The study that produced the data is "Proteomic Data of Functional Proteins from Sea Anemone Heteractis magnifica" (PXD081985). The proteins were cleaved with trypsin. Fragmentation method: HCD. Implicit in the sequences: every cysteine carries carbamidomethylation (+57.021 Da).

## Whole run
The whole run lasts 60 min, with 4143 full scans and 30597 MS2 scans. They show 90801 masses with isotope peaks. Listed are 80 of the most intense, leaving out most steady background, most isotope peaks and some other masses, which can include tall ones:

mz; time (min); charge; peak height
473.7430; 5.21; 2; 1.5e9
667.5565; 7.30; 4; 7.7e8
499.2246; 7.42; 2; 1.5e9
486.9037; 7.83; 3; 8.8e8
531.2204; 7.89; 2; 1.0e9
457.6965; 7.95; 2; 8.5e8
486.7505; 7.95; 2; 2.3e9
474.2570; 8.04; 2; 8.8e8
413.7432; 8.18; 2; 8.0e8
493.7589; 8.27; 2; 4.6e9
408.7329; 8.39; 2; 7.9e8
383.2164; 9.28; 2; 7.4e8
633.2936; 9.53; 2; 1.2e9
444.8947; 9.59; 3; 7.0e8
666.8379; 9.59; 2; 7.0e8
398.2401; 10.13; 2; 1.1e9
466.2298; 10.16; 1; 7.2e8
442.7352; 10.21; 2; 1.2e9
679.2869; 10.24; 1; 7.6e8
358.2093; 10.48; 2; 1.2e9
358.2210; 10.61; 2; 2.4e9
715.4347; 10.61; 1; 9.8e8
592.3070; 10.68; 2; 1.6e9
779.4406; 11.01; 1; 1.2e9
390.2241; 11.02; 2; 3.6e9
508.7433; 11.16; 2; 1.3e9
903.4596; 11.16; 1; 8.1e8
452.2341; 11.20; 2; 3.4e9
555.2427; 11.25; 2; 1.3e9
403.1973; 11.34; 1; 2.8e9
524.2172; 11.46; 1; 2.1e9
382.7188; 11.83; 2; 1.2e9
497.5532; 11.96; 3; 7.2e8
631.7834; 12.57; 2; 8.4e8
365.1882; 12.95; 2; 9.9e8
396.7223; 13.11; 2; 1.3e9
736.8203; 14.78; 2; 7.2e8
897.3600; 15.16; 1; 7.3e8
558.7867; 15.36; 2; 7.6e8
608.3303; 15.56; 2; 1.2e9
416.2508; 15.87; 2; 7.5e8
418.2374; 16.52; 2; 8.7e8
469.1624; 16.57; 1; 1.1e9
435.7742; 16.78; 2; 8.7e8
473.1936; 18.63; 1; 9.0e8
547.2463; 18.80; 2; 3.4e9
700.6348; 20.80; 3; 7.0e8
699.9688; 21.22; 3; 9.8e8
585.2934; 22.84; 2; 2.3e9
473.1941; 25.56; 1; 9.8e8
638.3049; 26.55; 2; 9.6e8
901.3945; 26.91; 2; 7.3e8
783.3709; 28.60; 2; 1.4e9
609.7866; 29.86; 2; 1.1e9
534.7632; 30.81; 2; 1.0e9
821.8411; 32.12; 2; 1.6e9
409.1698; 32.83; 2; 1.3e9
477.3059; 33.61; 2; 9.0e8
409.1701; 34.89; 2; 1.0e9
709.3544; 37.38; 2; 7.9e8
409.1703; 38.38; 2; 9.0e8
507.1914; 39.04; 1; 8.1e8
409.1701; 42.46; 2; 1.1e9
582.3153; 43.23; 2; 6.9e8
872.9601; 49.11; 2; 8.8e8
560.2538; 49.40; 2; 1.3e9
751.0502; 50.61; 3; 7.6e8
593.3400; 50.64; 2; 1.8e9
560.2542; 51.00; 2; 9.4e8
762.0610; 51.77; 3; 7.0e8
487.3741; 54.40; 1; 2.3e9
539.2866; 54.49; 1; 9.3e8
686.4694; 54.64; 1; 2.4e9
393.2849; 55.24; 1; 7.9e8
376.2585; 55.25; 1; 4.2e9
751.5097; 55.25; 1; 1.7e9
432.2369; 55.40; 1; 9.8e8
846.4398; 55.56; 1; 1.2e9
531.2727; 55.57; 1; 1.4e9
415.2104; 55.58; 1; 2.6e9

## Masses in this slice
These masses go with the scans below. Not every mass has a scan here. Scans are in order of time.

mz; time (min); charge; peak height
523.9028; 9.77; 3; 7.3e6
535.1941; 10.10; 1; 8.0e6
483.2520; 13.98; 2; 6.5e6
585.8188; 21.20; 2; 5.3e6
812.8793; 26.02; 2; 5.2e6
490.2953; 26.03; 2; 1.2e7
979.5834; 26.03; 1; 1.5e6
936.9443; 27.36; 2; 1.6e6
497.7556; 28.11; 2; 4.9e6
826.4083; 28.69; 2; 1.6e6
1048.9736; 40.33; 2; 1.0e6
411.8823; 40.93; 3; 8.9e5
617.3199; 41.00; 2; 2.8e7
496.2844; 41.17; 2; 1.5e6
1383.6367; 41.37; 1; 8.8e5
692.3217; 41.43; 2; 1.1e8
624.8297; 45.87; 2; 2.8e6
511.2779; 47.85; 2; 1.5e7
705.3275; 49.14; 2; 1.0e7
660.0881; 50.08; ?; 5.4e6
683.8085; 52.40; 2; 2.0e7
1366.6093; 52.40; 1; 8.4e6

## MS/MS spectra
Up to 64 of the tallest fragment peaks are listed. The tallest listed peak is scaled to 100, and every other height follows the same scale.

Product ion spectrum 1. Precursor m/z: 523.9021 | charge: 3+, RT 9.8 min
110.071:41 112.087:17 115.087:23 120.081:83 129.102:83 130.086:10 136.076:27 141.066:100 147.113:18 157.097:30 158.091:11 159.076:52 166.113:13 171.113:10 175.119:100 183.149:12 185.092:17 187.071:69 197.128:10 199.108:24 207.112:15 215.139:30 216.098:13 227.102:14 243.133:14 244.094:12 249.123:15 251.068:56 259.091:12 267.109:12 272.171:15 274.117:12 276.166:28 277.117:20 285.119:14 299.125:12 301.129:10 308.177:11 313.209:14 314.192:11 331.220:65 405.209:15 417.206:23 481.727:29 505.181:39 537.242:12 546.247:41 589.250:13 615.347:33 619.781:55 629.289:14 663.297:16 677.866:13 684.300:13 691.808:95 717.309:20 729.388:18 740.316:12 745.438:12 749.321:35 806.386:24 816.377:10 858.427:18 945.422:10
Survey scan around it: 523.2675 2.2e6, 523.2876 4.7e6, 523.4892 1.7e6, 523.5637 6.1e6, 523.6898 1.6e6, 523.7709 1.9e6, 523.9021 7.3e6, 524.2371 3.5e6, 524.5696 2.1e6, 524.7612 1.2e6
Candidate: ADGSFEEVQCDRR isolated at M+1, 0.90
Matched peaks: 112.087 (imm. R-NH3) | 120.081 (imm. F) | 158.091 (y1-NH3) | 159.076 (a2) | 166.113 (y2++) | 175.119 (y1) | 187.071 (b2) | 216.098 (a3) | 244.094 (b3) | 249.123 (internal FE-CO) | 259.091 (internal EE) | 277.117 (internal FE) | 313.209 (y2-H2O) | 314.192 (y2-NH3) | 331.220 (y2) | 417.206 (y6++) | 481.727 (y7++) | 537.242 (y8-H2O++) | 546.247 (y8++) | 589.250 (y4-NH3) | 619.781 (y9++) | 663.297 (y10++) | 691.808 (y11++) | 717.309 (y5-NH3) | 740.316 (y12-H2O++) | 749.321 (y12++) | 816.377 (y6-NH3) | 945.422 (y7-NH3)

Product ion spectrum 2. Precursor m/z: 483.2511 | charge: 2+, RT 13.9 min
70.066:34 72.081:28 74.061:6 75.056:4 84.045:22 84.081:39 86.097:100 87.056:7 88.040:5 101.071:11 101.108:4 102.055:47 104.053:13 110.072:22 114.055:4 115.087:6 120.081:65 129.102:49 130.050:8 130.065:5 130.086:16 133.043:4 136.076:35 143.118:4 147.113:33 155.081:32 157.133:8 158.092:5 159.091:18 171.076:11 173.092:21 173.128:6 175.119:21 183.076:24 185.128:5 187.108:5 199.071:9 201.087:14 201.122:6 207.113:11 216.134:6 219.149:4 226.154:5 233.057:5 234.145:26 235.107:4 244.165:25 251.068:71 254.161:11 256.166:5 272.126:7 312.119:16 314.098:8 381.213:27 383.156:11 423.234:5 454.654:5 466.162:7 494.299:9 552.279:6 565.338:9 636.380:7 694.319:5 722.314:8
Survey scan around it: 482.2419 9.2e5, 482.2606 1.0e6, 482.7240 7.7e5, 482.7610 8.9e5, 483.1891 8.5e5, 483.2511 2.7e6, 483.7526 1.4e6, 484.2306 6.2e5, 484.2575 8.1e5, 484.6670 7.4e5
Candidate: EAEAAIFSK, 0.99
Matched peaks: 84.045 (imm. E-H2O) | 84.081 (imm. K-NH3) | 86.097 (imm. L/I) | 101.108 (imm. K) | 102.055 (a1) | 120.081 (imm. F) | 129.102 (y1-H2O) | 130.086 (y1-NH3) | 147.113 (y1) | 157.133 (internal AI-CO) | 173.092 (a2) | 183.076 (b2-H2O) | 185.128 (internal AI) | 201.087 (b2) | 207.113 (internal FS-CO) | 216.134 (y2-H2O) | 234.145 (y2) | 235.107 (internal FS) | 256.166 (internal AAI) | 272.126 (internal AEA) | 312.119 (b3-H2O) | 381.213 (y3) | 383.156 (b4-H2O) | 494.299 (y4) | 565.338 (y5)

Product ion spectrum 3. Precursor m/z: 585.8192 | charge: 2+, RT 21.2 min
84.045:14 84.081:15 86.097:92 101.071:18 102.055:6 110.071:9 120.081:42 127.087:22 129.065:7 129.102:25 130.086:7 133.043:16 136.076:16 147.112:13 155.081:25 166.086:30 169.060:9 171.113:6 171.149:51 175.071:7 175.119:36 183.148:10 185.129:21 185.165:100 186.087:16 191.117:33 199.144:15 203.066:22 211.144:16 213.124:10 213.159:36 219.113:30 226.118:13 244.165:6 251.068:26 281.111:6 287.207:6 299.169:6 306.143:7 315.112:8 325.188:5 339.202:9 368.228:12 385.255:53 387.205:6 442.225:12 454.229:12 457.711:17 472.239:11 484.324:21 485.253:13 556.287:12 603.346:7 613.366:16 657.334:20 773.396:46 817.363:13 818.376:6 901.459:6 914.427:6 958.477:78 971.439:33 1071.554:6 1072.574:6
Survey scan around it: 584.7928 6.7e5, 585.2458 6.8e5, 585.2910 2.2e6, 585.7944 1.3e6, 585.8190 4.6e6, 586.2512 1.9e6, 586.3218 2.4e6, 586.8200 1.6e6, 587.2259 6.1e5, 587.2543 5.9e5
Candidate: VLGQCEVPLR, 0.99
Matched peaks: 84.045 (imm. E-H2O) | 86.097 (imm. L/I) | 101.071 (imm. Q) | 102.055 (imm. E) | 133.043 (imm. C(cam)) | 171.113 (internal LG) | 175.119 (y1) | 183.148 (internal PL-CO) | 185.165 (a2) | 186.087 (internal GQ) | 211.144 (internal PL) | 213.159 (b2) | 299.169 (internal LGQ) | 368.228 (y3-NH3) | 385.255 (y3) | 387.205 (y6++) | 442.225 (y7-H2O++) | 484.324 (y4) | 613.366 (y5) | 773.396 (y6) | 901.459 (y7) | 958.477 (y8) | 1071.554 (y9)

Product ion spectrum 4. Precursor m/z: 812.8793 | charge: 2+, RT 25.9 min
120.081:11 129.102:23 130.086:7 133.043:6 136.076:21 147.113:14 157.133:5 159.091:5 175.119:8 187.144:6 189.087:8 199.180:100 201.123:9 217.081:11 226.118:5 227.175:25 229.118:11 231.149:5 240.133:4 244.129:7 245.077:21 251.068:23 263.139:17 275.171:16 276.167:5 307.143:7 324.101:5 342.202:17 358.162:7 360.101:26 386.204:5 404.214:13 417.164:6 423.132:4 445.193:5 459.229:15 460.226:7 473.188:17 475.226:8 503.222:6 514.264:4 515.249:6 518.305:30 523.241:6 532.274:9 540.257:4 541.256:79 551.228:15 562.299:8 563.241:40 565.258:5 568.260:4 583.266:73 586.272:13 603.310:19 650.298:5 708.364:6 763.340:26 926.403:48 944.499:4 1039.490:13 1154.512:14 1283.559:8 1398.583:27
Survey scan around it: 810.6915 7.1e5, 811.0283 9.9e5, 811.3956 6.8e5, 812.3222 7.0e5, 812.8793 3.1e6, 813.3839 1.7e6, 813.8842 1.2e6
Candidate: LIDEDIYCAQEGAK, 0.99
Matched peaks: 129.102 (y1-H2O) | 130.086 (y1-NH3) | 133.043 (imm. C(cam)) | 136.076 (imm. Y) | 147.113 (y1) | 199.180 (a2) | 201.123 (y2-NH3) | 217.081 (internal DE-CO) | 227.175 (b2) | 229.118 (internal ID) | 245.077 (internal DE) | 275.171 (y3) | 324.101 (internal YC) | 342.202 (b3) | 358.162 (internal IDE) | 360.101 (internal DED) | 386.204 (y4-H2O) | 404.214 (y4) | 473.188 (internal IDED) | 514.264 (y5-H2O) | 515.249 (y5-NH3) | 532.274 (y5) | 568.260 (b5-H2O) | 586.272 (b5) | 603.310 (y6) | 763.340 (y7) | 926.403 (y8) | 1039.490 (y9) | 1154.512 (y10) | 1283.559 (y11) | 1398.583 (y12)

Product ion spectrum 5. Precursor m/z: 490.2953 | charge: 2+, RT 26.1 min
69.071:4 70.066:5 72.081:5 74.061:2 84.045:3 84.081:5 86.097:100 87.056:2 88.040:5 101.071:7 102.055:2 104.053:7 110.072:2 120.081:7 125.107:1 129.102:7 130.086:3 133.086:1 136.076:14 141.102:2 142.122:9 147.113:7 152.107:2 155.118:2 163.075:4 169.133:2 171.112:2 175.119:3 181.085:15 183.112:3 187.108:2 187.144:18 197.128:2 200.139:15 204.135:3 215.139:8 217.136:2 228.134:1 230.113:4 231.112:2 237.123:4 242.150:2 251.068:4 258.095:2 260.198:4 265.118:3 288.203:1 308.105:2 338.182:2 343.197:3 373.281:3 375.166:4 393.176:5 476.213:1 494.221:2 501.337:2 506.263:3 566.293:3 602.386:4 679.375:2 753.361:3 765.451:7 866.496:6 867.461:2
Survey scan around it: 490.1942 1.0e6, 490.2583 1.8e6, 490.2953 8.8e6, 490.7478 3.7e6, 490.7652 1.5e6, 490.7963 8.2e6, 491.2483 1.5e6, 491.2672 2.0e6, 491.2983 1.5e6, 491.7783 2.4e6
Candidate: ITYTQILK, 0.99
Matched peaks: 74.061 (imm. T) | 84.045 (imm. Q-NH3) | 84.081 (imm. K-NH3) | 86.097 (imm. L/I) | 101.071 (imm. Q) | 129.102 (y1-H2O) | 130.086 (y1-NH3) | 136.076 (imm. Y) | 147.113 (y1) | 187.144 (a2) | 197.128 (b2-H2O) | 215.139 (b2) | 230.113 (internal TQ) | 237.123 (internal TY-CO) | 242.150 (internal QI) | 260.198 (y2) | 265.118 (internal TY) | 343.197 (internal TQI) | 373.281 (y3) | 375.166 (internal YTQ-H2O) | 393.176 (internal YTQ) | 494.221 (internal TYTQ) | 501.337 (y4) | 506.263 (internal YTQI) | 602.386 (y5) | 765.451 (y6) | 866.496 (y7)

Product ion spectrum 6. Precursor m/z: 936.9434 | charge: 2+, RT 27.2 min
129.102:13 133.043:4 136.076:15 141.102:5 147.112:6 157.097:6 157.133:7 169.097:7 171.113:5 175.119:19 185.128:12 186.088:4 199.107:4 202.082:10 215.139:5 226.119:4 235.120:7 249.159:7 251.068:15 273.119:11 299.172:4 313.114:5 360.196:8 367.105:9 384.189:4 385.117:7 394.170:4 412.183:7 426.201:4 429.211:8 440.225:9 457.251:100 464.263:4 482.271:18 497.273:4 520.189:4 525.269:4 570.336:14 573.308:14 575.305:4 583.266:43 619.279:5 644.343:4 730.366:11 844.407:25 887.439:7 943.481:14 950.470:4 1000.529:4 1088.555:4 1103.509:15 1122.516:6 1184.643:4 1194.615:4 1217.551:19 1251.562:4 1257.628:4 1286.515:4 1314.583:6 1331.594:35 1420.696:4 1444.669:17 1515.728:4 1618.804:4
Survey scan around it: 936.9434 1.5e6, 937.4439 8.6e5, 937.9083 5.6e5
Candidate: GVSNALNNCVNCLPGQR, 0.99
Matched peaks: 129.102 (a2) | 133.043 (imm. C(cam)) | 157.097 (b2) | 157.133 (internal AL-CO) | 175.119 (y1) | 185.128 (internal AL) | 186.088 (internal NA) | 202.082 (internal SN) | 226.119 (b3-H2O) | 273.119 (internal SNA) | 299.172 (internal NAL) | 360.196 (y3) | 412.183 (b5-NH3) | 429.211 (b5) | 440.225 (y4-NH3) | 457.251 (y4) | 525.269 (b6-NH3) | 570.336 (y5) | 730.366 (y6) | 844.407 (y7) | 943.481 (y8) | 1103.509 (y9) | 1217.551 (y10) | 1286.515 (b12-NH3) | 1331.594 (y11) | 1444.669 (y12) | 1515.728 (y13)

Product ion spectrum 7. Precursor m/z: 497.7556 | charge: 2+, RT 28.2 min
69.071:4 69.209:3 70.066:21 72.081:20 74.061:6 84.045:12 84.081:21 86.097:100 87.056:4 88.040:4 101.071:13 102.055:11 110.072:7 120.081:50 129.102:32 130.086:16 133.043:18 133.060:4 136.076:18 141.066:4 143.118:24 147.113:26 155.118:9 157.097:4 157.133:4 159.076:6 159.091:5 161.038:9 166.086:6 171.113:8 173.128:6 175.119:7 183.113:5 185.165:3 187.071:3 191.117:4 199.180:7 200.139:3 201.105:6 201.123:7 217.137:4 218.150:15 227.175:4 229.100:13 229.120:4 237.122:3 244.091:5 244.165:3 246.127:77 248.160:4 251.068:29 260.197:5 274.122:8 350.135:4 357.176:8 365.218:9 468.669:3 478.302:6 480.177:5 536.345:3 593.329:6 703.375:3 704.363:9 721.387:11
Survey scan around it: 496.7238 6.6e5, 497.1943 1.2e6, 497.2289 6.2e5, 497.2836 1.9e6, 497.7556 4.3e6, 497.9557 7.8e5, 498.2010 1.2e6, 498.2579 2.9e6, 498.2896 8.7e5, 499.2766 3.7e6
Candidate: CIQDLFAK, 0.99
Matched peaks: 84.045 (imm. Q-NH3) | 84.081 (imm. K-NH3) | 86.097 (imm. L/I) | 88.040 (imm. D) | 101.071 (imm. Q) | 120.081 (imm. F) | 129.102 (y1-H2O) | 130.086 (y1-NH3) | 133.043 (a1) | 147.113 (y1) | 200.139 (y2-H2O) | 201.123 (y2-NH3) | 218.150 (y2) | 229.120 (internal DL) | 244.091 (internal QD) | 246.127 (a2) | 274.122 (b2) | 357.176 (internal IQD) | 365.218 (y3) | 478.302 (y4) | 593.329 (y5) | 703.375 (y6-H2O) | 704.363 (y6-NH3) | 721.387 (y6)

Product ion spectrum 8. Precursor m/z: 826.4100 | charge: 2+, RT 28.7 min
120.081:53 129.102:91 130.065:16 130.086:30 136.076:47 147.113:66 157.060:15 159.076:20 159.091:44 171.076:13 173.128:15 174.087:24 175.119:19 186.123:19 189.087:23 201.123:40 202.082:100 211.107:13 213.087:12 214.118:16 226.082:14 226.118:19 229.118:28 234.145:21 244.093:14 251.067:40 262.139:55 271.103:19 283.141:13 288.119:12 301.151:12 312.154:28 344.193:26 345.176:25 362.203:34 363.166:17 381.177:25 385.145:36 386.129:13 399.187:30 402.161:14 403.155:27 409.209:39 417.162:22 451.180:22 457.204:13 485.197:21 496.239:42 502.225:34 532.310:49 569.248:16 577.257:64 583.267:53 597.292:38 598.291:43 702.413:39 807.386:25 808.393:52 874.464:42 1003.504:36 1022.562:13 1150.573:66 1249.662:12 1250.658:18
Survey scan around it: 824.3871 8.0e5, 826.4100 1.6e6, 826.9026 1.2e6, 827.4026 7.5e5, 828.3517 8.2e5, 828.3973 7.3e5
Candidate: TGENVEDAFLETAKK, 0.90
Matched peaks: 120.081 (imm. F) | 129.102 (y1-H2O) | 130.086 (y1-NH3) | 147.113 (y1) | 159.076 (b2) | 288.119 (b3) | 402.161 (b4) | 1250.658 (y11)

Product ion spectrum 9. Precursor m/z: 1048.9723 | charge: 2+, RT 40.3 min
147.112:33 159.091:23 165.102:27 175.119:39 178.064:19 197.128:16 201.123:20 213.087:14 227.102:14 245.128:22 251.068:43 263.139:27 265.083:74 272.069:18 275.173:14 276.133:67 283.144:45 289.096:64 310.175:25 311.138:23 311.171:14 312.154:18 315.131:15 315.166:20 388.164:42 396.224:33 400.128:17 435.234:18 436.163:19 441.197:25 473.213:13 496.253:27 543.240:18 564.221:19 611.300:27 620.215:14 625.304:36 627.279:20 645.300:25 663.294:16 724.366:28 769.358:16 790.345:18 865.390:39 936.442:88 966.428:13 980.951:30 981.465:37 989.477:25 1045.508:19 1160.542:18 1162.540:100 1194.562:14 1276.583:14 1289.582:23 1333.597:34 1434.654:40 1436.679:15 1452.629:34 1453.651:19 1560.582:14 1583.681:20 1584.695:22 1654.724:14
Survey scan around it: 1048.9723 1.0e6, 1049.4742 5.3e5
Candidate: FQCQVTGNPEPDVEWYK, 0.99
Matched peaks: 147.112 (y1) | 159.091 (imm. W) | 276.133 (b2) | 310.175 (y2) | 312.154 (internal PDV) | 388.164 (internal CQV) | 436.163 (b3) | 441.197 (internal EPDV) | 496.253 (y3) | 564.221 (b4) | 625.304 (y4) | 627.279 (internal PDVEW) | 663.294 (b5) | 724.366 (y5) | 936.442 (y7) | 966.428 (y16-H2O++) | 1162.540 (y9) | 1276.583 (y10) | 1333.597 (y11) | 1434.654 (y12) | 1583.681 (b14-H2O) | 1584.695 (b14-H2O isotope)

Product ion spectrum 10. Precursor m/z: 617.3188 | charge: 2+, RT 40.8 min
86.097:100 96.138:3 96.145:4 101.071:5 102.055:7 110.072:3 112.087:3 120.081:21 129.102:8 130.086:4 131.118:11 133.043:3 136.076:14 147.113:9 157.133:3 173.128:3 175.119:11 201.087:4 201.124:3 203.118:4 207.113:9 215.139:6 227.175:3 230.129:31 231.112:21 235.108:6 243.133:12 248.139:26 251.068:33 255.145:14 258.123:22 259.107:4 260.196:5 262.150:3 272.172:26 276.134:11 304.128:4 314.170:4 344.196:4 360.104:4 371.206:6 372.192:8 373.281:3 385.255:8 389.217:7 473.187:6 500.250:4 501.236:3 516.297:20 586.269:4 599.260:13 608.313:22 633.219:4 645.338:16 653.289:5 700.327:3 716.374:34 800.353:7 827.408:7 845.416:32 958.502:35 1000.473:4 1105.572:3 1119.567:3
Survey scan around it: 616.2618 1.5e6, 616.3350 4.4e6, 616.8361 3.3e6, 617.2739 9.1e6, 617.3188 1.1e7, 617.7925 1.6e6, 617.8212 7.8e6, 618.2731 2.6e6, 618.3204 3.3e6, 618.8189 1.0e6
Candidate: QFLEAEMLPR, 0.99
Matched peaks: 86.097 (imm. L/I) | 101.071 (a1) | 102.055 (imm. E) | 112.087 (imm. R-NH3) | 120.081 (imm. F) | 175.119 (y1) | 201.087 (internal EA) | 215.139 (internal LE-CO) | 243.133 (internal LE) | 248.139 (a2) | 255.145 (y2-NH3) | 258.123 (b2-H2O) | 259.107 (b2-NH3) | 272.172 (y2) | 276.134 (b2) | 314.170 (y5-H2O++) | 371.206 (b3-H2O) | 372.192 (b3-NH3) | 385.255 (y3) | 389.217 (b3) | 500.250 (b4-H2O) | 501.236 (b4-NH3) | 516.297 (y4) | 608.313 (precursor-H2O++) | 645.338 (y5) | 700.327 (b6-H2O) | 716.374 (y6) | 827.408 (y7-H2O) | 845.416 (y7) | 958.502 (y8) | 1105.572 (y9)

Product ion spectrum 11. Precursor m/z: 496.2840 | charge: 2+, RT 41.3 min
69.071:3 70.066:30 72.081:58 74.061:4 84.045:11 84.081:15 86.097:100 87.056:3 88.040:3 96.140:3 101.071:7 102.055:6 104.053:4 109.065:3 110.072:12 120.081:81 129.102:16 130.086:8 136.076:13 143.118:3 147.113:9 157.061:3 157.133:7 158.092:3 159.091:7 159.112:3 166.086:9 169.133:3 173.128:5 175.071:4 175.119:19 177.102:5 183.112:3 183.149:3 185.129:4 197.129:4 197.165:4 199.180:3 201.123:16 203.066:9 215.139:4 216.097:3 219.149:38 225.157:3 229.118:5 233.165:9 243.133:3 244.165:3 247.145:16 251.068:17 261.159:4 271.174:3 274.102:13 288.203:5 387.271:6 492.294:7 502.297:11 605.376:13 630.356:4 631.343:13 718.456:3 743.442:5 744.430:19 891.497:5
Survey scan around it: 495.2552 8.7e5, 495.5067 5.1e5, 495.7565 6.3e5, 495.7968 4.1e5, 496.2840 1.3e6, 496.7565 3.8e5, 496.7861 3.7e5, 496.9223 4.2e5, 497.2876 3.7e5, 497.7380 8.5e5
Candidate: SDAILFLGR, 0.95
Matched peaks: 86.097 (imm. L/I) | 88.040 (imm. D) | 120.081 (imm. F) | 158.092 (y1-NH3) | 175.071 (a2) | 175.119 (y1) | 203.066 (b2) | 274.102 (b3) | 492.294 (y4) | 605.376 (y5) | 718.456 (y6)

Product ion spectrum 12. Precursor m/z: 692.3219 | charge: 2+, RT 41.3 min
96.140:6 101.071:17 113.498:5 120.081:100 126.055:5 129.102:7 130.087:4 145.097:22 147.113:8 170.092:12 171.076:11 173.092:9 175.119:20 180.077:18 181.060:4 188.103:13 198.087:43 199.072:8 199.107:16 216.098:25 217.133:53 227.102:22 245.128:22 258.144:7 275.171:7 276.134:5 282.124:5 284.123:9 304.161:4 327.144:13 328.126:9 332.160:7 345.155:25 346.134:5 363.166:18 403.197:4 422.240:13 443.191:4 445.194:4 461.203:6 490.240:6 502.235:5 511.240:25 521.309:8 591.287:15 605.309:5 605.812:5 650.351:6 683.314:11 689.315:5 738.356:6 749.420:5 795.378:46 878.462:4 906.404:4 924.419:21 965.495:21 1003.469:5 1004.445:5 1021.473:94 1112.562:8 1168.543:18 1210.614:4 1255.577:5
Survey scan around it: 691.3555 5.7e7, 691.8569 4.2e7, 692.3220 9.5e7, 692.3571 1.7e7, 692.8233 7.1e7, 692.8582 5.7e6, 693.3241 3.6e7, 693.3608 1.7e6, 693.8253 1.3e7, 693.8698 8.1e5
Candidate: QSFPEGFTWER, 0.99
Matched peaks: 101.071 (a1) | 120.081 (imm. F) | 175.119 (y1) | 188.103 (a2) | 198.087 (b2-H2O) | 199.072 (b2-NH3) | 199.107 (internal PE-CO) | 216.098 (b2) | 217.133 (internal FP-CO) | 227.102 (internal PE) | 245.128 (internal FP) | 284.123 (internal PEG) | 304.161 (y2) | 332.160 (internal SFP) | 345.155 (b3-H2O) | 363.166 (b3) | 443.191 (b4-NH3) | 461.203 (internal SFPE) | 490.240 (y3) | 502.235 (y8-H2O++) | 511.240 (y8++) | 591.287 (y4) | 683.314 (precursor-H2O++) | 738.356 (y5) | 795.378 (y6) | 906.404 (y7-H2O) | 924.419 (y7) | 1003.469 (y8-H2O) | 1004.445 (y8-NH3) | 1021.473 (y8) | 1168.543 (y9) | 1255.577 (y10)

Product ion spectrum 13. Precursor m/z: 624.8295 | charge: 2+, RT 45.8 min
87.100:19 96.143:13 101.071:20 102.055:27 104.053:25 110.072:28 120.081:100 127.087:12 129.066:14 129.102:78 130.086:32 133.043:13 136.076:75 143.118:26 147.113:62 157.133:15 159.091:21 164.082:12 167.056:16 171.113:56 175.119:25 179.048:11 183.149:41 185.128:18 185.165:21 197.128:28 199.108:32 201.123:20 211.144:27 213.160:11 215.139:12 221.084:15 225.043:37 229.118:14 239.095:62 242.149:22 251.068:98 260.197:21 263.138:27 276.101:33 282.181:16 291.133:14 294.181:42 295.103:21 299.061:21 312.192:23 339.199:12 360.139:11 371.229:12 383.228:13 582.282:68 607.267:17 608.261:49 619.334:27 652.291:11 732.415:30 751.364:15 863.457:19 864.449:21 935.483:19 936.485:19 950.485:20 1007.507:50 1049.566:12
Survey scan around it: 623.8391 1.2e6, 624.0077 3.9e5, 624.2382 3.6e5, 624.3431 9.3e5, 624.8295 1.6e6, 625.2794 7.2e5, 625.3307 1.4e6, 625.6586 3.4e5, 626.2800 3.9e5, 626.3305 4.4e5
Candidate: AGLGSMLTEELK, 0.99
Matched peaks: 101.071 (a2) | 102.055 (imm. E) | 104.053 (imm. M) | 129.066 (b2) | 129.102 (y1-H2O) | 130.086 (y1-NH3) | 147.113 (y1) | 242.149 (b3) | 260.197 (y2) | 371.229 (y3-H2O) | 619.334 (y5) | 732.415 (y6) | 863.457 (y7) | 950.485 (y8) | 1007.507 (y9)

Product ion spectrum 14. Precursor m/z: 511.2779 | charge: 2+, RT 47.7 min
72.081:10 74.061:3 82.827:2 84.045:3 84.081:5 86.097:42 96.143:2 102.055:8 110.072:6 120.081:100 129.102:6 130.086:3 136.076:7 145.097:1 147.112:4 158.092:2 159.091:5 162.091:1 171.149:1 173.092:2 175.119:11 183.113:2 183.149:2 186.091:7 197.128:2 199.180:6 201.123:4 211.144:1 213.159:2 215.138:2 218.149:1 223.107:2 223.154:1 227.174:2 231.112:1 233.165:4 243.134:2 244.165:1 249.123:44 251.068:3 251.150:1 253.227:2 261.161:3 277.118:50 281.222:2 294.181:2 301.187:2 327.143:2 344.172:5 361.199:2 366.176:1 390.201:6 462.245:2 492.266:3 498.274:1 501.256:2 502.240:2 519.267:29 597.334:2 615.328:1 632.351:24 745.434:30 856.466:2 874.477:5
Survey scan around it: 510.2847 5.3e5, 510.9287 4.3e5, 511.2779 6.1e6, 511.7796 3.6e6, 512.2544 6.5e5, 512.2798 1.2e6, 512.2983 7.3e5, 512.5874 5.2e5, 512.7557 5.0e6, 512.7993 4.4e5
Candidate: FELLGTWR, 0.99
Matched peaks: 74.061 (imm. T) | 84.045 (imm. E-H2O) | 86.097 (imm. L/I) | 102.055 (imm. E) | 120.081 (imm. F) | 158.092 (y1-NH3) | 159.091 (imm. W) | 175.119 (y1) | 199.180 (internal LL-CO) | 215.138 (internal EL-CO) | 227.174 (internal LL) | 243.134 (internal EL) | 249.123 (a2) | 277.118 (b2) | 344.172 (y2-NH3) | 361.199 (y2) | 390.201 (b3) | 462.245 (y3) | 501.256 (y4-H2O) | 502.240 (y4-NH3) | 519.267 (y4) | 615.328 (y5-NH3) | 632.351 (y5) | 745.434 (y6) | 856.466 (y7-H2O) | 874.477 (y7)

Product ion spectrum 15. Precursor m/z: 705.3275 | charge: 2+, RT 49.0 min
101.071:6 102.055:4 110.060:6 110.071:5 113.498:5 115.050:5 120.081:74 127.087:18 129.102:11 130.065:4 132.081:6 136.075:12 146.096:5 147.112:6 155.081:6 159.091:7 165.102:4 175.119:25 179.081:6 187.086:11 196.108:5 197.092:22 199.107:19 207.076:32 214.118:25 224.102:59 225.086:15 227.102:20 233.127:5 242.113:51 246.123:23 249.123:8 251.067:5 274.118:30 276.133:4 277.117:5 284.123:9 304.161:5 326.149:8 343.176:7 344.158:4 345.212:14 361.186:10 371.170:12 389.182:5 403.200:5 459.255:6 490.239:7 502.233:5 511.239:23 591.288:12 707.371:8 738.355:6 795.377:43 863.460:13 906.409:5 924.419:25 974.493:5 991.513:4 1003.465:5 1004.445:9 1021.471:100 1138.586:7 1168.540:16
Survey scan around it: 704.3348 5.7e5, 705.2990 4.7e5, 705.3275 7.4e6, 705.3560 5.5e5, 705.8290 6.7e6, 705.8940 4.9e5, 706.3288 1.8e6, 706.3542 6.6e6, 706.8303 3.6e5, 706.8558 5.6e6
Compared with scan 12, the neutral mass is about 26.01 Da heavier. Shared peaks include scan 12's y3, y4, y5, y6, y7, y8, y8++ and y9. Shifted by that mass: scan 12's b2 to 242.113, b3 to 389.182.
Candidate: (+26.02)-QSFPEGFTWER, 0.90
Matched peaks: 101.071 (imm. Q) | 102.055 (imm. E) | 120.081 (imm. F) | 127.087 (a1) | 155.081 (b1) | 159.091 (imm. W) | 175.119 (y1) | 199.107 (internal PE-CO) | 214.118 (a2) | 224.102 (b2-H2O) | 225.086 (b2-NH3) | 227.102 (internal PE) | 242.113 (b2) | 249.123 (internal FT) | 284.123 (internal PEG) | 304.161 (y2) | 361.186 (a3) | 371.170 (b3-H2O) | 389.182 (b3) | 490.239 (y3) | 502.233 (y8-H2O++) | 511.239 (y8++) | 591.288 (y4) | 738.355 (y5) | 795.377 (y6) | 906.409 (y7-H2O) | 924.419 (y7) | 1003.465 (y8-H2O) | 1004.445 (y8-NH3) | 1021.471 (y8) | 1168.540 (y9)

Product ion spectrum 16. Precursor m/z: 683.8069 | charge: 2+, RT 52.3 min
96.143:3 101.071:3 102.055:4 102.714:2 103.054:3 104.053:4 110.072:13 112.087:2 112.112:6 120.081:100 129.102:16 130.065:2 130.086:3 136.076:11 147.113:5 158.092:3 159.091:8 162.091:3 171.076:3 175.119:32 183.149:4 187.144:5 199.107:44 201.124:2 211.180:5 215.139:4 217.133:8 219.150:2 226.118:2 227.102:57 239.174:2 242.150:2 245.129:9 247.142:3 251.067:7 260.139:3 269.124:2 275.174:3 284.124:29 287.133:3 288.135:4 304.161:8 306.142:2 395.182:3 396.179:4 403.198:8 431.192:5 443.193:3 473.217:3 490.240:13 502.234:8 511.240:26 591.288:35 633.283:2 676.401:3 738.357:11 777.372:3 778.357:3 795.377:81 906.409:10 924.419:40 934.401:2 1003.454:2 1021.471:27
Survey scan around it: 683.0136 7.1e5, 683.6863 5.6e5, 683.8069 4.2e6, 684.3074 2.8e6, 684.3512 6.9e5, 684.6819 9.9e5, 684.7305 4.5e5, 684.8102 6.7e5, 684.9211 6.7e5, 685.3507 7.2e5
Against scan 12, this peptide measures about 17.03 Da lighter. The peaks in common include scan 12's y2, y3, y4, y5, y6, y7, y8 and y8++.
Candidate: (-17.03)-QSFPEGFTWER, 0.99
Matched peaks: 101.071 (imm. Q) | 102.055 (imm. E) | 112.087 (imm. R-NH3) | 120.081 (imm. F) | 158.092 (y1-NH3) | 159.091 (imm. W) | 171.076 (a2) | 175.119 (y1) | 199.107 (internal PE-CO) | 217.133 (internal FP-CO) | 227.102 (internal PE) | 245.129 (internal FP) | 260.139 (internal TW-CO) | 284.124 (internal PEG) | 287.133 (y2-NH3) | 288.135 (internal TW) | 304.161 (y2) | 306.142 (internal GFT) | 431.192 (internal FPEG) | 443.193 (b4) | 473.217 (y3-NH3) | 490.240 (y3) | 502.234 (y8-H2O++) | 511.240 (y8++) | 591.288 (y4) | 738.357 (y5) | 777.372 (y6-H2O) | 778.357 (y6-NH3) | 795.377 (y6) | 906.409 (y7-H2O) | 924.419 (y7) | 1003.454 (y8-H2O) | 1021.471 (y8)

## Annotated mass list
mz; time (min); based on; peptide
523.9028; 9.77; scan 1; ADGSFEEVQCDRR isolated at M+1
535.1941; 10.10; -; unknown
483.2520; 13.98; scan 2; EAEAAIFSK
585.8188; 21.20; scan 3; VLGQCEVPLR
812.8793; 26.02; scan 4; LIDEDIYCAQEGAK
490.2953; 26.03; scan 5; ITYTQILK
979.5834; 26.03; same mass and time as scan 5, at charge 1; ITYTQILK
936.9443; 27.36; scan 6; GVSNALNNCVNCLPGQR
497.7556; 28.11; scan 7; CIQDLFAK
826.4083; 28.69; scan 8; TGENVEDAFLETAKK
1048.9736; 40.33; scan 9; FQCQVTGNPEPDVEWYK
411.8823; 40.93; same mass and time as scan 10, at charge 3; QFLEAEMLPR
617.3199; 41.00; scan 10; QFLEAEMLPR
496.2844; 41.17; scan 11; SDAILFLGR
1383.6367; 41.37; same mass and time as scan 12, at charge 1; QSFPEGFTWER
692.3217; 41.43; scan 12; QSFPEGFTWER
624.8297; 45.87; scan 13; AGLGSMLTEELK
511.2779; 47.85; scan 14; FELLGTWR
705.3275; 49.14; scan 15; (+26.02)-QSFPEGFTWER
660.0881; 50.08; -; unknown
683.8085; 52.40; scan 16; (-17.03)-QSFPEGFTWER
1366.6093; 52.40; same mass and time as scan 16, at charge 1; (-17.03)-QSFPEGFTWER